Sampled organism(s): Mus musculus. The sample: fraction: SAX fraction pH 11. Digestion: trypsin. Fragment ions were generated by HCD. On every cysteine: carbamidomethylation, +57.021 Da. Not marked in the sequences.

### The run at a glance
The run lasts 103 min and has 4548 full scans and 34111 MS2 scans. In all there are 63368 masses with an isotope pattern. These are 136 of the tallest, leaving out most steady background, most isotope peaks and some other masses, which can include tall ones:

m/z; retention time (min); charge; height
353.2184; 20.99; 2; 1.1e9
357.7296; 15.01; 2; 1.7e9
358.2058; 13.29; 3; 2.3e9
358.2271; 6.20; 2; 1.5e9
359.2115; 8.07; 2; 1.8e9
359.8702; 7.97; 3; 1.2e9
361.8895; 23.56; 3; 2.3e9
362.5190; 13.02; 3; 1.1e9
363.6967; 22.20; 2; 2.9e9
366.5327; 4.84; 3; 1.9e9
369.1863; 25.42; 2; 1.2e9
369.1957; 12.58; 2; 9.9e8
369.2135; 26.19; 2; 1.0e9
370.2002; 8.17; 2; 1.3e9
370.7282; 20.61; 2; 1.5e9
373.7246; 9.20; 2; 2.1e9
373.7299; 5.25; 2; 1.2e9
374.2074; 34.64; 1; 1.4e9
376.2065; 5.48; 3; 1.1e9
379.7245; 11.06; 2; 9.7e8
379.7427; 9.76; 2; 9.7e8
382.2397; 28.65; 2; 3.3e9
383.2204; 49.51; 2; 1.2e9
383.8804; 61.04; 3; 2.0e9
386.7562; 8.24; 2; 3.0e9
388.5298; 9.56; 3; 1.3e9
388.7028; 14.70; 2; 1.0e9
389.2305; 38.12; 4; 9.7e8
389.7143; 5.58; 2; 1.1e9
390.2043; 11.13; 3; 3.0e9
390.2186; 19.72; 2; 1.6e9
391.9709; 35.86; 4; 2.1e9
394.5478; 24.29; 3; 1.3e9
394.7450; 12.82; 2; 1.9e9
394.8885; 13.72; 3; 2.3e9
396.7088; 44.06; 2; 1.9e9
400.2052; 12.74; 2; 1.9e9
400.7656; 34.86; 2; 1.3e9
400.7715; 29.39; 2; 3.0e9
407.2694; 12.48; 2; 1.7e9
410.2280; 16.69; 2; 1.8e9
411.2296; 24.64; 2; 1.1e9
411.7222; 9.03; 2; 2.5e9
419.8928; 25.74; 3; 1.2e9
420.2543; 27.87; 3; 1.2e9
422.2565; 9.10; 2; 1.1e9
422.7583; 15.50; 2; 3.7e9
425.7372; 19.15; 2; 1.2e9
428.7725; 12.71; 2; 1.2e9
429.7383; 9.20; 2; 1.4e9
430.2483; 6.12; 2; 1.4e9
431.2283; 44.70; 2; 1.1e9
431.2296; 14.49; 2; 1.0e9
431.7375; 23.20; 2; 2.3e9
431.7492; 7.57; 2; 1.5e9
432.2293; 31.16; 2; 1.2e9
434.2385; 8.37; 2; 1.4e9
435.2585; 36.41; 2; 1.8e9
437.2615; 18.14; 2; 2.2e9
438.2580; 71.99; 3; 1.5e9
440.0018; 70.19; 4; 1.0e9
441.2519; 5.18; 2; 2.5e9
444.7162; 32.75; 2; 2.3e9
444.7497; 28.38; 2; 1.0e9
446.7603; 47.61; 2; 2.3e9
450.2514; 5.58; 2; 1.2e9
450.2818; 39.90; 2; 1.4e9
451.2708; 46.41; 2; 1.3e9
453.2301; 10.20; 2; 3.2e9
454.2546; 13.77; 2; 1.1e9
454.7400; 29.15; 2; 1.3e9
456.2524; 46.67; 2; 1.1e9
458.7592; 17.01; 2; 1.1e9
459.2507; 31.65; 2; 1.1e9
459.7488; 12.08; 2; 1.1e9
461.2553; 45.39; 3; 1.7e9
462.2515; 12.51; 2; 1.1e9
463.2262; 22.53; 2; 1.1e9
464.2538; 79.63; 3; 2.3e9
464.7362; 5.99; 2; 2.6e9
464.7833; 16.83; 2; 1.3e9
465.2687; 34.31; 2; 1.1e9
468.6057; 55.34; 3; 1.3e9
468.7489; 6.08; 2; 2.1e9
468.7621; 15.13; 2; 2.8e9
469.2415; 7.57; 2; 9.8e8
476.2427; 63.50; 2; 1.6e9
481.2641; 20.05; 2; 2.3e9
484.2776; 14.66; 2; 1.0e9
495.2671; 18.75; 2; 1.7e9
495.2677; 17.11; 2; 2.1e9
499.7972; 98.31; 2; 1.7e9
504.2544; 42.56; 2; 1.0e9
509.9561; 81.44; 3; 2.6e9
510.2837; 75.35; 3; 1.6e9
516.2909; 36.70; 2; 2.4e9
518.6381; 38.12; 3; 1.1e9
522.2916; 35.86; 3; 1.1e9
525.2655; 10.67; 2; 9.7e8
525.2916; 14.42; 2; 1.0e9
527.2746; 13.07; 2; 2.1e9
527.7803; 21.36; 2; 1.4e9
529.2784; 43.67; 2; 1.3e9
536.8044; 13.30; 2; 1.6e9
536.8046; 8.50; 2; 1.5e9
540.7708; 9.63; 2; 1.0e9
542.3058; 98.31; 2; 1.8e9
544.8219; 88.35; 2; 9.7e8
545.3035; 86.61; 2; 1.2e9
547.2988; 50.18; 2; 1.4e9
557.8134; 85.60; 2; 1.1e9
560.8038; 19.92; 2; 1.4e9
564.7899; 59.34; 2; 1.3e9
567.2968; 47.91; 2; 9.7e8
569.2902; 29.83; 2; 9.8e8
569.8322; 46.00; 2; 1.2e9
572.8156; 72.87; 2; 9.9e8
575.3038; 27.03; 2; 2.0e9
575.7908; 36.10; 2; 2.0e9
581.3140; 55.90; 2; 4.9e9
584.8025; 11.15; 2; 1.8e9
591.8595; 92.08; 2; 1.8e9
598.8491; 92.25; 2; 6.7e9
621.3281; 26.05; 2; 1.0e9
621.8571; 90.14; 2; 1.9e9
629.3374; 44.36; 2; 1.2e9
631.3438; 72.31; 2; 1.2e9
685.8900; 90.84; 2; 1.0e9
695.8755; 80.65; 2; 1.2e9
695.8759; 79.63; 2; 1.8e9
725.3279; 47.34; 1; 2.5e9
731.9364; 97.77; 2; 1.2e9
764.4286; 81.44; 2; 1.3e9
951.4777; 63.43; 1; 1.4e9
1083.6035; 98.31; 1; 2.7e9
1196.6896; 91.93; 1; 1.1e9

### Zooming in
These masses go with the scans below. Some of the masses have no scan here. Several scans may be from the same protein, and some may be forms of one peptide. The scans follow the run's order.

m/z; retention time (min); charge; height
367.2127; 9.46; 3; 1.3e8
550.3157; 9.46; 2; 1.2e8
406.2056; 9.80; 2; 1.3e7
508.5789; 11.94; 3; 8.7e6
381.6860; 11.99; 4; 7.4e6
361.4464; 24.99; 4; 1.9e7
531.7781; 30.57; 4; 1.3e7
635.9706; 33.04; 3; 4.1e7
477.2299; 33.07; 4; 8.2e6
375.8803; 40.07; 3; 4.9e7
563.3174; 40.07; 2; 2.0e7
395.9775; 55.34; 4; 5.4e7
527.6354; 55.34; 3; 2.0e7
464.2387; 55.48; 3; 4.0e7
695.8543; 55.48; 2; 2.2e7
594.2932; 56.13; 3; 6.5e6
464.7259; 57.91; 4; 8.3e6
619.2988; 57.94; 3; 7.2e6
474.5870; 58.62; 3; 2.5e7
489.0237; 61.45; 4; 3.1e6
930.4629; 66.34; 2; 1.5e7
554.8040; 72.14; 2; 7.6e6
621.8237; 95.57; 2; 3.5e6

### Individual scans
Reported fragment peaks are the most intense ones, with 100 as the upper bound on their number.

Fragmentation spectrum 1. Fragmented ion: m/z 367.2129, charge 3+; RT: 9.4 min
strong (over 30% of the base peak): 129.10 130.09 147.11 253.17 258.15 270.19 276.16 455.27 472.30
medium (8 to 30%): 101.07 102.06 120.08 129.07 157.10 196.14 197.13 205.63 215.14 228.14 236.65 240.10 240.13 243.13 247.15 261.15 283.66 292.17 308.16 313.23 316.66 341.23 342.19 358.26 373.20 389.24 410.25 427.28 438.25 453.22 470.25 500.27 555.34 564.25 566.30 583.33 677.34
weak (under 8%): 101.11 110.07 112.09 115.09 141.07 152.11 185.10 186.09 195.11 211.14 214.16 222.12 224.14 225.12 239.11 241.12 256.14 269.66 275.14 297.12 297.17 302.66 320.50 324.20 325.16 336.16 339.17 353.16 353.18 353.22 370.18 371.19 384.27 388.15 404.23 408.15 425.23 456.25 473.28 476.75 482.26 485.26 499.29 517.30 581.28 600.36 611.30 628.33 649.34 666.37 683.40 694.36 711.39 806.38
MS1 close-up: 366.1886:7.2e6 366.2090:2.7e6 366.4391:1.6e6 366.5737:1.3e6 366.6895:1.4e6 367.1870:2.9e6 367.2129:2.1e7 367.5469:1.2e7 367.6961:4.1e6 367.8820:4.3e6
Candidate peptides:
1) IRANQQLEK (99%)
Assignments: 129.10 -> y1-H2O | 258.15 -> y2-H2O | 147.11 -> y1 | 253.17 -> b2-NH3 | 130.09 -> y1-NH3 | 455.27 -> b4 | 270.19 -> b2 | 276.16 -> y2 | 389.24 -> y3 | 101.07 -> Imm-Q | 500.27 -> y4-NH3 | 341.23 -> b3 | 583.33 -> b5 | 102.06 -> Imm-E | 342.19 -> internal RAN | 215.14 -> internal LE-CO | 427.28 -> a4 | 283.66 -> b5-NH3^2 | 228.14 -> b4^2 | 292.17 -> b5^2 | 438.25 -> b4-NH3 | 555.34 -> a5 | 566.30 -> b5-NH3 | 243.13 -> internal LE | 313.23 -> a3 | 470.25 -> internal RANQ | 694.36 -> b6-NH3 | 499.29 -> y4-H2O | 711.39 -> b6 | 353.18 -> internal QLE-H2O | 112.09 -> Imm-R-NH3 | 628.33 -> y5-NH3 | 186.09 -> internal AN | 683.40 -> a6 | 404.23 -> b7-NH3^2 | 225.12 -> internal LE-H2O | 517.30 -> y4 | 485.26 -> y8-NH3^2 | 371.19 -> internal QLE | 101.11 -> Imm-K | 324.20 -> b3-NH3

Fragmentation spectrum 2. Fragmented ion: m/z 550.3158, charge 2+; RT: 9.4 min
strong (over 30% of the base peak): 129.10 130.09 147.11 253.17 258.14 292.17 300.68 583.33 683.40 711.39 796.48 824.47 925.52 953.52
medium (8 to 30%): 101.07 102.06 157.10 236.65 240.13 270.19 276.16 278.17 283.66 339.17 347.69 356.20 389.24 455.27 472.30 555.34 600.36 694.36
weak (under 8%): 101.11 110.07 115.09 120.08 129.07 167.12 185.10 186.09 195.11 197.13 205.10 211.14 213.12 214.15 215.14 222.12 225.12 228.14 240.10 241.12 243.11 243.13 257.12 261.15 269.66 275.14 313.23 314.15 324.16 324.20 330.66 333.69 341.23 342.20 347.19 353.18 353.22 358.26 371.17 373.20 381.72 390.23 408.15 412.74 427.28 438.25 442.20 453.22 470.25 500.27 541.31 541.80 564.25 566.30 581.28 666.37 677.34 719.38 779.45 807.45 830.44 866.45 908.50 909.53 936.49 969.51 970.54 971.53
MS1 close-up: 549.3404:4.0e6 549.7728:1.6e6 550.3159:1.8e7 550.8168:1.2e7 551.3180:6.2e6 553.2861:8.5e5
Same neutral mass as scan 1, in a different charge state and at about the same time. The peaks in common include scan 1's b4, b4^2, b5, b5^2, b6, y1, y2 and y3.
Candidate peptides:
1) IRANQQLEK (99%)
Assignments: 711.39 -> b6 | 796.48 -> a7 | 129.10 -> y1-H2O | 130.09 -> y1-NH3 | 292.17 -> b5^2 | 147.11 -> y1 | 583.33 -> b5 | 258.14 -> y2-H2O | 683.40 -> a6 | 925.52 -> a8 | 824.47 -> b7 | 253.17 -> b2-NH3 | 953.52 -> b8 | 455.27 -> b4 | 276.16 -> y2 | 347.69 -> b6-NH3^2 | 101.07 -> Imm-Q | 283.66 -> b5-NH3^2 | 555.34 -> a5 | 270.19 -> b2 | 102.06 -> Imm-E | 356.20 -> b6^2 | 389.24 -> y3 | 694.36 -> b6-NH3 | 830.44 -> y7 | 566.30 -> b5-NH3 | 438.25 -> b4-NH3 | 541.80 -> precursor-NH3^2 | 807.45 -> b7-NH3 | 215.14 -> internal LE-CO | 243.13 -> internal LE | 314.15 -> internal ANQ | 228.14 -> b4^2 | 969.51 -> y8-NH3 | 341.23 -> b3 | 427.28 -> a4 | 541.31 -> precursor-H2O^2 | 470.25 -> internal RANQ | 324.20 -> b3-NH3 | 936.49 -> b8-NH3 | 257.12 -> internal QQ | 500.27 -> y4-NH3 | 243.11 -> internal NQ | 186.09 -> internal AN | 412.74 -> b7^2 | 101.11 -> Imm-K | 442.20 -> internal ANQQ | 371.17 -> internal NQQ | 225.12 -> internal LE-H2O | 347.19 -> b6-H2O^2 | 313.23 -> a3

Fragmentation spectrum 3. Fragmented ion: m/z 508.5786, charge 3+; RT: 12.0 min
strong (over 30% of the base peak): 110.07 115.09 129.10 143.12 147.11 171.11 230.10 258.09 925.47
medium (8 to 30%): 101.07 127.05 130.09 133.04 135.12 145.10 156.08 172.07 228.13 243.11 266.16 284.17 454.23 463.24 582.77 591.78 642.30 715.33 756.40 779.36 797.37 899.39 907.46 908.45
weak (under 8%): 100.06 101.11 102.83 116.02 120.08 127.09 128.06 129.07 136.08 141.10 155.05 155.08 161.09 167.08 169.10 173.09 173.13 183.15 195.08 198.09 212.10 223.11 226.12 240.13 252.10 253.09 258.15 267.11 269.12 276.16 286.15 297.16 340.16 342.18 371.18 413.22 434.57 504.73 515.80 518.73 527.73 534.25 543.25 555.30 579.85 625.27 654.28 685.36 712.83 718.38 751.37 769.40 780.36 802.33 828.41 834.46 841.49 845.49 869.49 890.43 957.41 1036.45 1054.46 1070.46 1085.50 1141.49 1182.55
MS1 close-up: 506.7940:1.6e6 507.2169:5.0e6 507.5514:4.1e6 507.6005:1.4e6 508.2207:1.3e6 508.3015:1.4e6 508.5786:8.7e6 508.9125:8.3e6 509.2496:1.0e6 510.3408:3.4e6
Candidate peptides:
1) VAGNPCPICRDHK (99%)
Assignments: 925.47 -> y7 | 143.12 -> a2 | 230.10 -> internal PC-CO | 258.09 -> internal PC | 129.10 -> y1-H2O | 171.11 -> b2 | 110.07 -> Imm-H | 147.11 -> y1 | 130.09 -> y1-NH3 | 284.17 -> y2 | 907.46 -> y7-H2O | 591.78 -> y9^2 | 266.16 -> y2-H2O | 101.07 -> internal AG-CO | 642.30 -> internal PICRD | 908.45 -> y7-NH3 | 243.11 -> internal AGN | 133.04 -> Imm-C(cam) | 454.23 -> y7-H2O^2 | 463.24 -> y7^2 | 172.07 -> internal GN | 715.33 -> y5 | 779.36 -> internal PICRDH | 228.13 -> b3 | 582.77 -> y9-H2O^2 | 1085.50 -> y8 | 543.25 -> y8^2 | 1182.55 -> y9 | 129.07 -> internal AG | 269.12 -> internal GNP | 828.41 -> y6 | 534.25 -> y8-H2O^2 | 342.18 -> b4 | 712.83 -> y12^2 | 371.18 -> internal CPI | 340.16 -> internal AGNP | 253.09 -> internal DH | 555.30 -> y4 | 212.10 -> internal NP | 101.11 -> Imm-K

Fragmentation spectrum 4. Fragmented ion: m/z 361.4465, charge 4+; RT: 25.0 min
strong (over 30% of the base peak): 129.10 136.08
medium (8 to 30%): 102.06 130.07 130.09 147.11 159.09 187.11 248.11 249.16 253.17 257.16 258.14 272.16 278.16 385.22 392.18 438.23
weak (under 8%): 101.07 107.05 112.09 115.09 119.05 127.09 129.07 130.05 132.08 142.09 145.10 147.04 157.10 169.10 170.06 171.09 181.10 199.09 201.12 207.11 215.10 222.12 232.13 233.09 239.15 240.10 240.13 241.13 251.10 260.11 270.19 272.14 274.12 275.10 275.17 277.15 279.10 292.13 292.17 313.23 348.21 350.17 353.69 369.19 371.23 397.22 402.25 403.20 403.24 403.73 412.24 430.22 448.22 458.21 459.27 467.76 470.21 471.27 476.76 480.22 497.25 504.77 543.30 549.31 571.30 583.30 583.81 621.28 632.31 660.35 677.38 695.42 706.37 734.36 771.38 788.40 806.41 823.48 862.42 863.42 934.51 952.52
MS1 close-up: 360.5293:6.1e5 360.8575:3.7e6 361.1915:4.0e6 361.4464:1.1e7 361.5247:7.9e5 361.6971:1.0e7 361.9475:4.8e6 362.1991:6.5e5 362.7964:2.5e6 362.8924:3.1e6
Candidate peptides:
1) IYDVEQTRYKK (99%)
Assignments: 136.08 -> Imm-Y | 129.10 -> y1-H2O | 130.09 -> y1-NH3 | 147.11 -> y1 | 392.18 -> b3 | 102.06 -> Imm-E | 249.16 -> a2 | 101.07 -> Imm-Q | 467.76 -> y7-H2O^2 | 277.15 -> b2 | 403.73 -> y6-NH3^2 | 476.76 -> y7^2 | 952.52 -> y7 | 403.24 -> y6-H2O^2 | 549.31 -> internal TRYK | 695.42 -> y5 | 823.48 -> y6 | 112.09 -> Imm-R-NH3 | 412.24 -> y6^2 | 583.81 -> y9^2 | 348.21 -> y5^2 | 934.51 -> y7-H2O

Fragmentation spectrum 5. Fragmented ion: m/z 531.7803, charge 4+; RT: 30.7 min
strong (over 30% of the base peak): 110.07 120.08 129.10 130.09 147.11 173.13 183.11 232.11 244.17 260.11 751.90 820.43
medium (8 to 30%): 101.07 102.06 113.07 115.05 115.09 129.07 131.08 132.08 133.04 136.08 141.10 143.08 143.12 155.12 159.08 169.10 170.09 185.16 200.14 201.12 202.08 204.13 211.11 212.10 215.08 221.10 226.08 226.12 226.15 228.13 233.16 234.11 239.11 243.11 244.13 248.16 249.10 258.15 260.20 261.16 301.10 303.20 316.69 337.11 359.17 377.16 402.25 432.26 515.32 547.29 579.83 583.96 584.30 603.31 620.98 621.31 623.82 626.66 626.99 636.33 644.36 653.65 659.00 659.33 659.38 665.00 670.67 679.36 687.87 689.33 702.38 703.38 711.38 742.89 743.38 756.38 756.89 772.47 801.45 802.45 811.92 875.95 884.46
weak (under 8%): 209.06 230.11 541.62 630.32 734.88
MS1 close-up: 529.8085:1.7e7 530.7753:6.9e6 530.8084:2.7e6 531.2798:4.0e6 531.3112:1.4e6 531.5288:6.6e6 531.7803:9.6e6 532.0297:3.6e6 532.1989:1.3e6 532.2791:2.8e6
Candidate peptides:
1) LNQQHQTDRTELENRLK at M+1 (99%)
Assignments: 129.10 -> y1-H2O | 110.07 -> Imm-H | 147.11 -> y1 | 820.43 -> y13^2 | 751.90 -> y12^2 | 130.09 -> y1-NH3 | 687.87 -> y11^2 | 101.07 -> Imm-Q | 547.29 -> y13^3 | 743.38 -> y12-NH3^2 | 772.47 -> y6 | 579.83 -> y9^2 | 211.11 -> b2-NH3 | 875.95 -> y14-NH3^2 | 228.13 -> b2 | 884.46 -> y14^2 | 621.31 -> b5 | 670.67 -> y16^3 | 102.06 -> Imm-E | 659.38 -> y5 | 811.92 -> y13-NH3^2 | 200.14 -> a2 | 742.89 -> y12-H2O^2 | 679.36 -> y11-NH3^2 | 260.20 -> y2

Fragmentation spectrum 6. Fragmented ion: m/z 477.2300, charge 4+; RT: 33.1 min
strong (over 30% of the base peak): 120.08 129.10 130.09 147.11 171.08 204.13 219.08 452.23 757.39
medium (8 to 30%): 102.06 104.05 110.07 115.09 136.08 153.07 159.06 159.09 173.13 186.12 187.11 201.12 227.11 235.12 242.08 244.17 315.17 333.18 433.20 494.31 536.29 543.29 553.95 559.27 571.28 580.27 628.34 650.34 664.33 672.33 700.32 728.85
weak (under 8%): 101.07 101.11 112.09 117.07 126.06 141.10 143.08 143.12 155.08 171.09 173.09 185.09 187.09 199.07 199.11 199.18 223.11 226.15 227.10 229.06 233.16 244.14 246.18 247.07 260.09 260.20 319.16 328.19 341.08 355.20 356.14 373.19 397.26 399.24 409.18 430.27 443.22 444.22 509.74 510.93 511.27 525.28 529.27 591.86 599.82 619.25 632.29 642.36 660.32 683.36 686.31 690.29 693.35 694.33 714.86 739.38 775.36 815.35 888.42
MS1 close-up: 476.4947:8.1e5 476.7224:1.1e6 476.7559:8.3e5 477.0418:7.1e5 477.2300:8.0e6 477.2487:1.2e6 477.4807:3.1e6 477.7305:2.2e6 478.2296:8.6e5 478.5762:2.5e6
Candidate peptides:
1) DMESRAVVDSRTPEEGK (99%)
Assignments: 129.10 -> y1-H2O | 452.23 -> y8^2 | 219.08 -> a2 | 204.13 -> y2 | 147.11 -> y1 | 130.09 -> y1-NH3 | 757.39 -> y14-NH3^2 | 186.12 -> y2-H2O | 102.06 -> Imm-E | 104.05 -> Imm-M | 315.17 -> y3-H2O | 559.27 -> y5 | 553.95 -> y15^3 | 333.18 -> y3 | 187.11 -> y2-NH3 | 247.07 -> b2 | 509.74 -> y9^2 | 443.22 -> y8-H2O^2 | 511.27 -> y14^3 M+1 | 888.42 -> b8 | 112.09 -> Imm-R-NH3 | 373.19 -> y10^3 | 660.32 -> y6 | 444.22 -> internal ESRA | 619.25 -> b5 | 101.11 -> Imm-K | 510.93 -> y14^3 | 229.06 -> b2-H2O | 690.29 -> b6

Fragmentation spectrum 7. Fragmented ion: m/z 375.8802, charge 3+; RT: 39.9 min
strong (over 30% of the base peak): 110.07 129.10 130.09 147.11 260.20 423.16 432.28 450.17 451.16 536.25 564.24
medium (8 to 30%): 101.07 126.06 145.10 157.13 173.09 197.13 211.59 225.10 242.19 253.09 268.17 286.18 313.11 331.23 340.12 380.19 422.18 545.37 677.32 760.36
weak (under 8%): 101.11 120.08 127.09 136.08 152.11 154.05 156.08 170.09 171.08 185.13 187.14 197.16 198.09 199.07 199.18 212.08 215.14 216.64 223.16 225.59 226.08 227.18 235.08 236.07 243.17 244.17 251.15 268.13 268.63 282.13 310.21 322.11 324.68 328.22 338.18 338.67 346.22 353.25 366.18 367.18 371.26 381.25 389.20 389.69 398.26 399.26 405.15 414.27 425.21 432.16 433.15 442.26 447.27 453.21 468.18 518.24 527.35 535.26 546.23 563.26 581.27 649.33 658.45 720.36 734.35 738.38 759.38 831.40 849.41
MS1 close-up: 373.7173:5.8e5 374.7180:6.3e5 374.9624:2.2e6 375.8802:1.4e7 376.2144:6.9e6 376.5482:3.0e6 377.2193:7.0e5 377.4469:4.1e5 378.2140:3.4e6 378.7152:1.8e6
Candidate peptides:
1) QSDHILTALK (99%)
Assignments: 451.16 -> b4-NH3 | 147.11 -> y1 | 129.10 -> y1-H2O | 130.09 -> y1-NH3 | 110.07 -> Imm-H | 260.20 -> y2 | 564.24 -> b5-NH3 | 450.17 -> b4-H2O | 432.28 -> y4 | 173.09 -> internal TA | 331.23 -> y3 | 268.17 -> internal LTA-H2O | 313.11 -> b3-H2O | 197.13 -> internal LT-H2O | 545.37 -> y5 | 253.09 -> internal DH | 145.10 -> internal TA-CO | 340.12 -> internal SDH | 225.10 -> internal DH-CO | 677.32 -> b6-NH3 | 157.13 -> internal AL-CO | 286.18 -> internal LTA | 101.07 -> a1 | 242.19 -> y2-H2O | 223.16 -> internal HI-CO | 225.59 -> b4-H2O^2 | 563.26 -> b5-H2O | 282.13 -> b5-H2O^2 | 322.11 -> internal SDH-H2O | 468.18 -> b4 | 199.18 -> internal IL-CO | 198.09 -> b2-H2O | 658.45 -> y6 | 251.15 -> internal HI | 215.14 -> internal LT | 338.67 -> b6-H2O^2 | 453.21 -> internal SDHI | 527.35 -> y5-H2O | 366.18 -> internal DHI | 399.26 -> internal ILTA | 185.13 -> internal AL | 101.11 -> Imm-K | 398.26 -> y7^2 | 226.08 -> b4-NH3^2 | 227.18 -> internal IL | 199.07 -> b2-NH3 | 389.69 -> b7-NH3^2 | 414.27 -> y4-H2O | 389.20 -> b7-H2O^2 | 243.17 -> y2-NH3 | 310.21 -> internal ILT-H2O | 187.14 -> internal LT-CO | 216.64 -> y4^2 | 328.22 -> internal ILT | 849.41 -> b8-NH3 | 581.27 -> b5

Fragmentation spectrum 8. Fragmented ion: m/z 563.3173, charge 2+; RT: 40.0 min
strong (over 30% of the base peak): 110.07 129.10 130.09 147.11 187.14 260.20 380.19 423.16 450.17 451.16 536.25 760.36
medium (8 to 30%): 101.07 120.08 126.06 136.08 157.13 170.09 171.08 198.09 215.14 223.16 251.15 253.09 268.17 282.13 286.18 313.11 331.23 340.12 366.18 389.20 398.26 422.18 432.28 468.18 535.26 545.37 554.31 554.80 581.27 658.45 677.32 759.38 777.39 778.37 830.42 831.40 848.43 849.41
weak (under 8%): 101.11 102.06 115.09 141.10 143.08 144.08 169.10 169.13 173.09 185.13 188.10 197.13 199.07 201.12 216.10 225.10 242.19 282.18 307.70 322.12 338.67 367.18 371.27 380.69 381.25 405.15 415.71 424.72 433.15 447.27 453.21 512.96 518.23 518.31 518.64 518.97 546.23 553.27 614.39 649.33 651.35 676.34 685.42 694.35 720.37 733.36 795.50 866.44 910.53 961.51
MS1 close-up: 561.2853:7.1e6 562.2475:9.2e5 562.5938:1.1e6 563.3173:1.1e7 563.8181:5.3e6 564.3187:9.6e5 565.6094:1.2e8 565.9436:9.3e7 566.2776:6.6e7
The same neutral mass as scan 7, in a different charge state and at about the same time. Recurring here: that scan's b5, y1, y2, y3, y4, y5, y6 and y7^2.
Candidate peptides:
1) QSDHILTALK (99%)
Assignments: 147.11 -> y1 | 129.10 -> y1-H2O | 130.09 -> y1-NH3 | 451.16 -> b4-NH3 | 110.07 -> Imm-H | 260.20 -> y2 | 450.17 -> b4-H2O | 187.14 -> internal LT-CO | 677.32 -> b6-NH3 | 545.37 -> y5 | 432.28 -> y4 | 848.43 -> b8-H2O | 658.45 -> y6 | 313.11 -> b3-H2O | 101.07 -> a1 | 331.23 -> y3 | 268.17 -> internal LTA-H2O | 253.09 -> internal DH | 157.13 -> internal AL-CO | 554.31 -> precursor-H2O^2 | 468.18 -> b4 | 554.80 -> precursor-NH3^2 | 286.18 -> internal LTA | 366.18 -> internal DHI | 777.39 -> b7-H2O | 198.09 -> b2-H2O | 581.27 -> b5 | 215.14 -> internal LT | 849.41 -> b8-NH3 | 282.13 -> b5-H2O^2 | 389.20 -> b7-H2O^2 | 251.15 -> internal HI | 778.37 -> b7-NH3 | 223.16 -> internal HI-CO | 340.12 -> internal SDH | 398.26 -> y7^2 | 676.34 -> b6-H2O | 694.35 -> b6 | 242.19 -> y2-H2O | 866.44 -> b8 | 453.21 -> internal SDHI | 553.27 -> a5 | 910.53 -> y8 | 216.10 -> b2 | 197.13 -> internal LT-H2O | 199.07 -> b2-NH3 | 188.10 -> a2 | 173.09 -> internal TA | 424.72 -> b8-H2O^2 | 795.50 -> y7 | 185.13 -> internal AL | 322.12 -> internal SDH-H2O | 338.67 -> b6-H2O^2 | 101.11 -> Imm-K | 225.10 -> internal DH-CO | 961.51 -> b9-H2O

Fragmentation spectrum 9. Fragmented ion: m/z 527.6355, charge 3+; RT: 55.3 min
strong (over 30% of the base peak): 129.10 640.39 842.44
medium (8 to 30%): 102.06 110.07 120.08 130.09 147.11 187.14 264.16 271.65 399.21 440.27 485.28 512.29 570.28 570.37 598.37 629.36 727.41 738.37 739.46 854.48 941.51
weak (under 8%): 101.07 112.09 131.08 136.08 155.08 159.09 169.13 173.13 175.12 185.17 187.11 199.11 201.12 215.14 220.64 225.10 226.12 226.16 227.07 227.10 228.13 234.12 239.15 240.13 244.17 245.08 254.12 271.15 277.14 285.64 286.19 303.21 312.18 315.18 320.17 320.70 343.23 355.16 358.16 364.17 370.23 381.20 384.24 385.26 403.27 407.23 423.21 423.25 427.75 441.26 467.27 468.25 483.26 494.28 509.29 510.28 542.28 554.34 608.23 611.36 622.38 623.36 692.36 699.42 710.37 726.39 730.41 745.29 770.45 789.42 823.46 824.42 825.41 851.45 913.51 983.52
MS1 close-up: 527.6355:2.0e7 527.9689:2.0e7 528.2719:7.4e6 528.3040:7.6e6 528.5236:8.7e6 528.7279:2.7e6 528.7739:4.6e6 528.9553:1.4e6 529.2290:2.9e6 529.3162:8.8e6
Candidate peptides:
1) NRITLEDVISHRK (99%)
Assignments: 842.44 -> b7 | 640.39 -> y5 | 129.10 -> y1-H2O | 598.37 -> b5 | 485.28 -> b4 | 727.41 -> b6 | 941.51 -> b8 | 110.07 -> Imm-H | 147.11 -> y1 | 102.06 -> Imm-E | 440.27 -> y3 | 130.09 -> y1-NH3 | 264.16 -> y4^2 | 187.14 -> internal IT-CO | 854.48 -> y7 | 570.37 -> a5 | 739.46 -> y6 | 320.70 -> y5^2 | 271.15 -> b2 | 254.12 -> b2-NH3 | 303.21 -> y2 | 215.14 -> internal IT | 384.24 -> b3 | 467.27 -> b4-H2O | 510.28 -> y4-NH3 | 225.10 -> internal SH | 220.64 -> y3^2 | 245.08 -> internal ED | 699.42 -> a6 | 381.20 -> internal SHR | 286.19 -> y2-NH3 | 825.41 -> b7-NH3 | 227.07 -> internal ED-H2O | 824.42 -> b7-H2O | 370.23 -> y6^2 | 201.12 -> internal IS | 623.36 -> y5-NH3 | 483.26 -> y8-H2O^2 | 509.29 -> y4-H2O | 358.16 -> internal LED | 423.25 -> y3-NH3 | 173.13 -> internal IS-CO | 112.09 -> Imm-R-NH3 | 468.25 -> b4-NH3 | 427.75 -> y7^2 | 494.28 -> internal ISHR | 913.51 -> a8 | 983.52 -> y8 | 622.38 -> y5-H2O

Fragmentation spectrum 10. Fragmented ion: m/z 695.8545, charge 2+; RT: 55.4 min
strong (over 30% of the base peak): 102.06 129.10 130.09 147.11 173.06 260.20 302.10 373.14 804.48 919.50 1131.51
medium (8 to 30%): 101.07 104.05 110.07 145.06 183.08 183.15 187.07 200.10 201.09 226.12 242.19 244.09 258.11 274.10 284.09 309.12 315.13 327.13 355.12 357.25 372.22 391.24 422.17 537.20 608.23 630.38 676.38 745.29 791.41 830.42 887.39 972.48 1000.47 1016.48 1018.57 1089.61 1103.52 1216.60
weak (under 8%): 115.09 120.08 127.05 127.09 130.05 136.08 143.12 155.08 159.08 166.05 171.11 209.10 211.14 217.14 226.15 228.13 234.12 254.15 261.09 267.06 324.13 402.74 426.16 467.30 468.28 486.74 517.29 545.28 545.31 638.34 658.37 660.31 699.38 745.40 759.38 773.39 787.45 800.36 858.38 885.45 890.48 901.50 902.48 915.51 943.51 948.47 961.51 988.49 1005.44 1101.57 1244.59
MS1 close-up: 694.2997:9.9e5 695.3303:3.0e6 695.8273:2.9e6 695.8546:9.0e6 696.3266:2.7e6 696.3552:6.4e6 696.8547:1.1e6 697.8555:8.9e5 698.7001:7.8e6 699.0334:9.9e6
Candidate peptides:
1) DGEAVDGRSLMIK (99%)
Assignments: 147.11 -> y1 | 302.10 -> b3 | 129.10 -> y1-H2O | 130.09 -> y1-NH3 | 919.50 -> y8 | 173.06 -> b2 | 804.48 -> y7 | 102.06 -> Imm-E | 1131.51 -> b11 | 260.20 -> y2 | 373.14 -> b4 | 1018.57 -> y9 | 1103.52 -> a11 | 104.05 -> Imm-M | 1000.47 -> b10 | 1089.61 -> y10 | 201.09 -> internal EA | 183.08 -> internal EA-H2O | 145.06 -> a2 | 355.12 -> b4-H2O | 284.09 -> b3-H2O | 972.48 -> a10 | 187.07 -> internal GE | 1216.60 -> a12 | 274.10 -> a3 | 258.11 -> internal GEA | 887.39 -> b9 | 242.19 -> y2-H2O | 391.24 -> y3 | 1244.59 -> b12 | 638.34 -> y12^2 | 902.48 -> y8-NH3 | 143.12 -> internal AV-CO | 800.36 -> b8 | 901.50 -> y8-H2O | 402.74 -> y7^2 | 545.31 -> y10^2 | 787.45 -> y7-NH3 | 171.11 -> internal AV
Looks chimeric with: GTINFLHADCDK, 2+, precursor 695.82. Ions: 159.08 -> b2 | 422.17 -> y3 | 537.20 -> y4 | 608.23 -> y5 | 745.29 -> y6 | 858.38 -> y7 | 1005.44 -> y8

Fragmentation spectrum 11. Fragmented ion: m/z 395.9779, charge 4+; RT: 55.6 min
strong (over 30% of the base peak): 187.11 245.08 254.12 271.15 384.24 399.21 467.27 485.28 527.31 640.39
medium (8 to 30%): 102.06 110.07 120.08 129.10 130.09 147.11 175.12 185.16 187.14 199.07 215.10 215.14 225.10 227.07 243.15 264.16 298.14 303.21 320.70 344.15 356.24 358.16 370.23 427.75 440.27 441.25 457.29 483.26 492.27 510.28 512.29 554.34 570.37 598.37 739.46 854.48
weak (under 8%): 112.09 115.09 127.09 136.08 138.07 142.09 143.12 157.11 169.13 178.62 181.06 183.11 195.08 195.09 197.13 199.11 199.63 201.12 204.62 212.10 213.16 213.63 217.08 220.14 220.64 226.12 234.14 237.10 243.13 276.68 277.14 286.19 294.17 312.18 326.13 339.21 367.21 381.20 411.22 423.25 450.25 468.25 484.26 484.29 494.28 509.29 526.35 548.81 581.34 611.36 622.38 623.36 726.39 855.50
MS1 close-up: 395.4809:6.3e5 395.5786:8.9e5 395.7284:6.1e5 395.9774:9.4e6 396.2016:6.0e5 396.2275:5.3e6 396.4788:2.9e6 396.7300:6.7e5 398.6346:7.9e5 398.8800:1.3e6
The same neutral mass as scan 9, at another charge and at about the same time. Recurring here: scan 9's y3^2, y4^2, y5, y5^2, y6, y6^2, y7 and y7^2.
Candidate peptides:
1) NRITLEDVISHRK (99%)
Assignments: 527.31 -> y4 | 271.15 -> b2 | 485.28 -> b4 | 640.39 -> y5 | 467.27 -> b4-H2O | 254.12 -> b2-NH3 | 187.11 -> internal DV-CO | 245.08 -> internal ED | 384.24 -> b3 | 102.06 -> Imm-E | 320.70 -> y5^2 | 129.10 -> y1-H2O | 440.27 -> y3 | 187.14 -> internal IT-CO | 110.07 -> Imm-H | 457.29 -> a4 | 215.14 -> internal IT | 264.16 -> y4^2 | 483.26 -> y8-H2O^2 | 370.23 -> y6^2 | 427.75 -> y7^2 | 492.27 -> y8^2 | 147.11 -> y1 | 227.07 -> internal ED-H2O | 598.37 -> b5 | 356.24 -> a3 | 570.37 -> a5 | 185.16 -> internal VI-CO | 215.10 -> internal DV | 344.15 -> internal EDV | 130.09 -> y1-NH3 | 303.21 -> y2 | 243.15 -> b4^2 | 739.46 -> y6 | 854.48 -> y7 | 358.16 -> internal LED | 510.28 -> y4-NH3 | 225.10 -> internal SH | 243.13 -> internal LE | 217.08 -> internal ED-CO | 381.20 -> internal SHR | 509.29 -> y4-H2O | 286.19 -> y2-NH3 | 183.11 -> internal IS-H2O | 234.14 -> b4-H2O^2 | 112.09 -> Imm-R-NH3 | 201.12 -> internal IS | 326.13 -> internal EDV-H2O | 367.21 -> b3-NH3 | 220.64 -> y3^2 | 197.13 -> internal IT-H2O | 581.34 -> b5-NH3 | 623.36 -> y5-NH3 | 548.81 -> y9^2 | 468.25 -> b4-NH3 | 494.28 -> internal ISHR | 423.25 -> y3-NH3 | 213.16 -> internal VI | 622.38 -> y5-H2O | 294.17 -> internal HR

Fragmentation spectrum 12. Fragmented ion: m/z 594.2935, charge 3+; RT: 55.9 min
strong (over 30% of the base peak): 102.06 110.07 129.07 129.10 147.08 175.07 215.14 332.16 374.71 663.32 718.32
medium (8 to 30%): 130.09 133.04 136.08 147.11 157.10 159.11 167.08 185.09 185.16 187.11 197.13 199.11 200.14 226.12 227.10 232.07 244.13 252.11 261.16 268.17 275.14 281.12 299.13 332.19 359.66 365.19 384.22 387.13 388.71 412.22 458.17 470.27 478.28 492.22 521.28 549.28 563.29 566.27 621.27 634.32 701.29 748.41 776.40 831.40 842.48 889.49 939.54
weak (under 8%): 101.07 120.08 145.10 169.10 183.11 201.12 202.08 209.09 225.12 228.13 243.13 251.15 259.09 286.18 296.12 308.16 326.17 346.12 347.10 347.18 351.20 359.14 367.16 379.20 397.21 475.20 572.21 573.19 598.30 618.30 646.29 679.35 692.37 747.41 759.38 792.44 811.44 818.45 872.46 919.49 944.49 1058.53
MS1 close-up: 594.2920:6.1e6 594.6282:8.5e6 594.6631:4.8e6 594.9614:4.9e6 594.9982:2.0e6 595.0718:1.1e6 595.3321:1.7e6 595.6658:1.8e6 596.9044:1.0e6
Candidate peptides:
1) SSPSNIHNILPECANK (99%)
Assignments: 718.32 -> y6 | 147.08 -> a2 | 110.07 -> Imm-H | 102.06 -> Imm-E | 129.10 -> y1-H2O | 175.07 -> b2 | 663.32 -> internal PSNIHN | 147.11 -> y1 | 492.22 -> y4 | 299.13 -> internal PSN | 387.13 -> internal PEC | 831.40 -> y7 | 130.09 -> y1-NH3 | 549.28 -> internal PSNIH | 261.16 -> y2 | 365.19 -> internal NIH | 412.22 -> internal PSNI | 458.17 -> internal PECA | 359.66 -> y6^2 | 244.13 -> a3 | 701.29 -> y6-NH3 | 332.19 -> y3 | 281.12 -> internal PSN-H2O | 478.28 -> internal IHNI | 621.27 -> y5 | 133.04 -> Imm-C(cam) | 1058.53 -> y9 | 572.21 -> internal PECAN | 944.49 -> y8 | 475.20 -> y4-NH3 | 346.12 -> internal CAN | 598.30 -> y10^2

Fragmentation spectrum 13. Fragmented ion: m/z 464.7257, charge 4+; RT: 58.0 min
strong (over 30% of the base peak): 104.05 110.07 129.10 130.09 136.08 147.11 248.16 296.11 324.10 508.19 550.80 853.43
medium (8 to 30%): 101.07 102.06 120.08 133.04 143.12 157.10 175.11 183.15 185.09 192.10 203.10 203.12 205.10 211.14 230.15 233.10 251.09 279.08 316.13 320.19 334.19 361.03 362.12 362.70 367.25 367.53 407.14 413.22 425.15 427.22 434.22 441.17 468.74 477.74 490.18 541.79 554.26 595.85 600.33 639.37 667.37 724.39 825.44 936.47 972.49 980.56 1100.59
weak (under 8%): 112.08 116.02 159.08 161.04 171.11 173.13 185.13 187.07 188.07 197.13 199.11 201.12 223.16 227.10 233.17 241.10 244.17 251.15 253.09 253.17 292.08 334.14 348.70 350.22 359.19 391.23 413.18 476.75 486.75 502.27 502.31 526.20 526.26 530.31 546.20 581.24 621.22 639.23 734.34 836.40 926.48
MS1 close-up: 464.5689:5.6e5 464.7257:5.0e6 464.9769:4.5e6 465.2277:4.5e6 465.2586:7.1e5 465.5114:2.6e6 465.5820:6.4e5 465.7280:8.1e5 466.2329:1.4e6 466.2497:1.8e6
Candidate peptides:
1) CYTTMVPLRYHGETK (99%)
Assignments: 129.10 -> y1-H2O | 550.80 -> y9^2 | 296.11 -> a2 | 130.09 -> y1-NH3 | 248.16 -> y2 | 147.11 -> y1 | 136.08 -> Imm-Y | 104.05 -> Imm-M | 110.07 -> Imm-H | 324.10 -> b2 | 508.19 -> b4-H2O | 133.04 -> a1 | 183.15 -> internal PL-CO | 185.09 -> internal TT-H2O | 667.37 -> internal PLRYH | 230.15 -> y2-H2O | 233.10 -> internal TM | 407.14 -> b3-H2O | 434.22 -> y4 | 367.53 -> y9^3 | 175.11 -> internal TT-CO | 367.25 -> internal PLR | 205.10 -> internal TM-CO | 211.14 -> internal PL | 1100.59 -> y9 | 541.79 -> y9-H2O^2 | 316.13 -> internal TTM-H2O | 203.10 -> internal TT | 600.33 -> y10^2 | 425.15 -> b3 | 724.39 -> internal PLRYHG | 102.06 -> Imm-E | 554.26 -> y5-NH3 | 187.07 -> internal GE | 526.20 -> b4 | 359.19 -> y3-H2O | 502.27 -> y8^2 | 639.23 -> b5-H2O | 197.13 -> internal VP | 530.31 -> internal PLRY | 159.08 -> internal GE-CO | 734.34 -> y6 | 334.14 -> internal TTM

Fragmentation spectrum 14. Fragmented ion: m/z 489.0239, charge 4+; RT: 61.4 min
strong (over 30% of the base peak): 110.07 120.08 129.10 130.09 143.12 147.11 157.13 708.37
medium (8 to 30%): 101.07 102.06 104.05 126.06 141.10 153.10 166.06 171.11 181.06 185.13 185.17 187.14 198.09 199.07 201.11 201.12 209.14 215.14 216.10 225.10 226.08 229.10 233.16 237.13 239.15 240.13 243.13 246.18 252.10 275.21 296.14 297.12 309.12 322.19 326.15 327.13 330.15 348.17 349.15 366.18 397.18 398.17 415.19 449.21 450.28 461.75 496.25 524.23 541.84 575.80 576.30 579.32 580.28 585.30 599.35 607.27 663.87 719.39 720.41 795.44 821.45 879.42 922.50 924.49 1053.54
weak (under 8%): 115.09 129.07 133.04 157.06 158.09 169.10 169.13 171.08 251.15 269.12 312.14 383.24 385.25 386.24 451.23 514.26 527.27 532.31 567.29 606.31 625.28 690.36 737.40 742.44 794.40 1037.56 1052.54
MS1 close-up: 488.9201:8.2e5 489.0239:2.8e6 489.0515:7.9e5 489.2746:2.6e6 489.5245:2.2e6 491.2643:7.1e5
Candidate peptides:
1) QSQAVIEDARLPLEQKK (99%)
Assignments: 129.10 -> y1-H2O | 147.11 -> y1 | 130.09 -> y1-NH3 | 101.07 -> a1 | 397.18 -> b4-H2O | 541.84 -> y9^2 | 327.13 -> b3-NH3 | 102.06 -> Imm-E | 275.21 -> y2 | 415.19 -> b4 | 663.87 -> y11^2 | 398.17 -> b4-NH3 | 496.25 -> b5-H2O | 599.35 -> y10^2 | 198.09 -> b2-H2O | 720.41 -> y12^2 | 326.15 -> b3-H2O | 216.10 -> b2 | 199.07 -> b2-NH3 | 386.24 -> y3-NH3 | 742.44 -> y6 | 532.31 -> y4 | 514.26 -> b5 | 385.25 -> y3-H2O

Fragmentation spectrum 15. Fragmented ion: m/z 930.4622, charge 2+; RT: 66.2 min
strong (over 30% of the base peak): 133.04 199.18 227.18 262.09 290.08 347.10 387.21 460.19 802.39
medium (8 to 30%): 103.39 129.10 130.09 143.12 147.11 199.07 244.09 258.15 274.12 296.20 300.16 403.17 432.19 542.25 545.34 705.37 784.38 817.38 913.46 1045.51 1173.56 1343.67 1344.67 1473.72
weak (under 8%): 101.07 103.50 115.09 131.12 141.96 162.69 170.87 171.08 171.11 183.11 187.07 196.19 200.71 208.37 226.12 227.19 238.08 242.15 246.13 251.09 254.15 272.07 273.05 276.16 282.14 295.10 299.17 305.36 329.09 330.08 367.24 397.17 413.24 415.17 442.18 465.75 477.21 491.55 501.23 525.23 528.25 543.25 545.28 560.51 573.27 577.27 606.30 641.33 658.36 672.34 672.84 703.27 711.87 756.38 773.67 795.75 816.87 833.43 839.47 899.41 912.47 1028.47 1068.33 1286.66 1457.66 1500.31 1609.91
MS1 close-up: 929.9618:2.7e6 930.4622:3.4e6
Candidate peptides: no reliable match

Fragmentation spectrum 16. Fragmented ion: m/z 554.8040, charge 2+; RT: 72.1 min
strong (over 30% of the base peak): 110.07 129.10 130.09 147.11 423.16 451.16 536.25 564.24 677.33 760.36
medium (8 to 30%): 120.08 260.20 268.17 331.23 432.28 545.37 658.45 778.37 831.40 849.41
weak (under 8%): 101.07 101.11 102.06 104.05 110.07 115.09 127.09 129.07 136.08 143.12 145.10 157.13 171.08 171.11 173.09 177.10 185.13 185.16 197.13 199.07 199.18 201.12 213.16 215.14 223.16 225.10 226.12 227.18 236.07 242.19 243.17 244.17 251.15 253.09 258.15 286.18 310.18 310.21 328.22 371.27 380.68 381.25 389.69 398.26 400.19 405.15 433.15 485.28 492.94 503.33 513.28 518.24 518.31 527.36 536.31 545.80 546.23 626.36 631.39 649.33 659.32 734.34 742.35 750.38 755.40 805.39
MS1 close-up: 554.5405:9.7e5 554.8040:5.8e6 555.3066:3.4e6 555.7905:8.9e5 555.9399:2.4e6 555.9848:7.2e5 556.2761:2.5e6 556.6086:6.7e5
Against scan 7, the neutral mass is about 17.03 Da lighter. Shared peaks include scan 7's y1, y2, y3, y4, y5, y6 and y7^2. Shifted by that mass: scan 7's b4 to 451.16, b5 to 564.24.
Candidate peptides:
1) (pyro)-QSDHILTALK (99%)
Assignments: 451.16 -> b4 | 147.11 -> y1 | 130.09 -> y1-NH3 | 129.10 -> y1-H2O | 760.36 -> b7-H2O | 564.24 -> b5 | 423.16 -> a4 | 110.07 -> Imm-H | 536.25 -> a5 | 677.33 -> b6 | 831.40 -> b8-H2O | 260.20 -> y2 | 545.37 -> y5 | 432.28 -> y4 | 778.37 -> b7 | 849.41 -> b8 | 268.17 -> internal LTA-H2O | 658.45 -> y6 | 331.23 -> y3 | 286.18 -> internal LTA | 157.13 -> internal AL-CO | 649.33 -> a6 | 225.10 -> internal DH-CO | 398.26 -> y7^2 | 197.13 -> internal LT-H2O | 242.19 -> y2-H2O | 433.15 -> b4-H2O | 380.68 -> b7-H2O^2 | 223.16 -> internal HI-CO | 251.15 -> internal HI | 199.18 -> internal IL-CO | 101.07 -> Imm-Q | 659.32 -> b6-H2O | 546.23 -> b5-H2O | 253.09 -> internal DH | 173.09 -> internal TA | 227.18 -> internal IL | 101.11 -> Imm-K | 185.13 -> internal AL | 215.14 -> internal LT | 310.21 -> internal ILT-H2O | 389.69 -> b7^2 | 328.22 -> internal ILT | 527.36 -> y5-H2O | 545.80 -> precursor-H2O^2 | 199.07 -> b2 | 243.17 -> y2-NH3 | 145.10 -> internal TA-CO | 750.38 -> a7 | 171.08 -> a2

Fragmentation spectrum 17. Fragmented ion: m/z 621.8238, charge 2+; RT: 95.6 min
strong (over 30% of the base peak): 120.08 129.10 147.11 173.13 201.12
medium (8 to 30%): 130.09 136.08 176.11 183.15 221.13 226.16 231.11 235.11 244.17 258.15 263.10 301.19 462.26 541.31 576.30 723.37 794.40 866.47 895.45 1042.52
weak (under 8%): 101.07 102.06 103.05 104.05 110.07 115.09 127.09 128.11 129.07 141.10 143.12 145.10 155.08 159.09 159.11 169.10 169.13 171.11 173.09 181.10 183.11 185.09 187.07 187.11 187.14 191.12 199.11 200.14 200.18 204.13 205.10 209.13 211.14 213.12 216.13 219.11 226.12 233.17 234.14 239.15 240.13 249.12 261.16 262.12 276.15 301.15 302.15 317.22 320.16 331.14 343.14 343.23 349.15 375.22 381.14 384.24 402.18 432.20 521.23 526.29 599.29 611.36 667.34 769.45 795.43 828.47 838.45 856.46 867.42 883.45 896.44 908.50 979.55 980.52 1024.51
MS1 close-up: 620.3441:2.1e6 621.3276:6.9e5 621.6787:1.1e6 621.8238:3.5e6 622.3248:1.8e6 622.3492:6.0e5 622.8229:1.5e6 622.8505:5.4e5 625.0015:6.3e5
Candidate peptides:
1) SLFTAFNSVEK (99%)
Assignments: 173.13 -> a2 | 120.08 -> Imm-F | 129.10 -> y1-H2O | 201.12 -> b2 | 147.11 -> y1 | 794.40 -> y7 | 130.09 -> y1-NH3 | 895.45 -> y8 | 723.37 -> y6 | 221.13 -> internal FT-CO | 258.15 -> y2-H2O | 1042.52 -> y9 | 231.11 -> internal FT-H2O | 576.30 -> y5 | 462.26 -> y4 | 249.12 -> internal FT | 276.15 -> y2 | 262.12 -> internal FN | 331.14 -> internal FNS-H2O | 155.08 -> internal TA-H2O | 375.22 -> y3 | 302.15 -> internal FTA-H2O | 173.09 -> internal TA | 102.06 -> Imm-E | 169.10 -> internal SV-H2O | 233.17 -> internal LF-CO | 301.15 -> internal NSV | 349.15 -> internal FNS | 159.11 -> internal SV-CO | 261.16 -> internal LF | 183.11 -> b2-H2O | 187.11 -> internal SV | 1024.51 -> y9-H2O | 219.11 -> internal AF | 320.16 -> internal FTA | 145.10 -> internal TA-CO | 191.12 -> internal AF-CO

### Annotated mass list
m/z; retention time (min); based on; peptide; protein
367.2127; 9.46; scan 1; IRANQQLEK; Iqgap2
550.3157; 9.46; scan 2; IRANQQLEK; Iqgap2
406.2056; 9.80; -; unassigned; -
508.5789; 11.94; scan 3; VAGNPCPICRDHK; Mrps18b
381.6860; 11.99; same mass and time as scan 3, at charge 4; VAGNPCPICRDHK; Mrps18b
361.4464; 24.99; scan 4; IYDVEQTRYKK; Iqgap2
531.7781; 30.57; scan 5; LNQQHQTDRTELENRLK at M+1; Mtus1
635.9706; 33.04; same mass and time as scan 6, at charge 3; DMESRAVVDSRTPEEGK; Iqgap2
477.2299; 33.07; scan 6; DMESRAVVDSRTPEEGK; Iqgap2
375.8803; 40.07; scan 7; QSDHILTALK; Iqgap2
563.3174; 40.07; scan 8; QSDHILTALK; Iqgap2
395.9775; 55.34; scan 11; NRITLEDVISHRK; Iqgap2
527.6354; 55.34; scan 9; NRITLEDVISHRK; Iqgap2
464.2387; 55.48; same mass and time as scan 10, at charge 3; DGEAVDGRSLMIK; Iqgap2
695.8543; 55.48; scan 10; DGEAVDGRSLMIK; Iqgap2
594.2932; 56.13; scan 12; SSPSNIHNILPECANK; Iqgap2
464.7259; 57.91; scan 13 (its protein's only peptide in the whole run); CYTTMVPLRYHGETK; Jchain (rests on one peptide)
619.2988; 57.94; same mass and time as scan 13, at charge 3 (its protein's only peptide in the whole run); CYTTMVPLRYHGETK; Jchain (rests on one peptide)
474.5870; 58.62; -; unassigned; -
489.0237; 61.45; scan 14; QSQAVIEDARLPLEQKK; Iqgap2
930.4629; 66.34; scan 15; unassigned; -
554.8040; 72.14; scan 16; (pyro)-QSDHILTALK; Iqgap2
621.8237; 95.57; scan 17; SLFTAFNSVEK; Mtus1

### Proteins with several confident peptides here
- Scans 1, 2, 4, 6, 7, 8, 9, 10, 11, 12, 14 and 16: 8 peptides of Ras GTPase-activating-like protein IQGAP2 (Iqgap2, Q3UQ44). These scans cover residues 92-102, 553-578, 815-823, 838-850, 1290-1302 and 1338-1371 of its 1575 residues.
- Scans 5 and 17: 2 peptides of Microtubule-associated tumor suppressor 1 homolog (Mtus1, Q5HZI1). These scans cover residues 803-813 and 932-948 of its 1210 residues.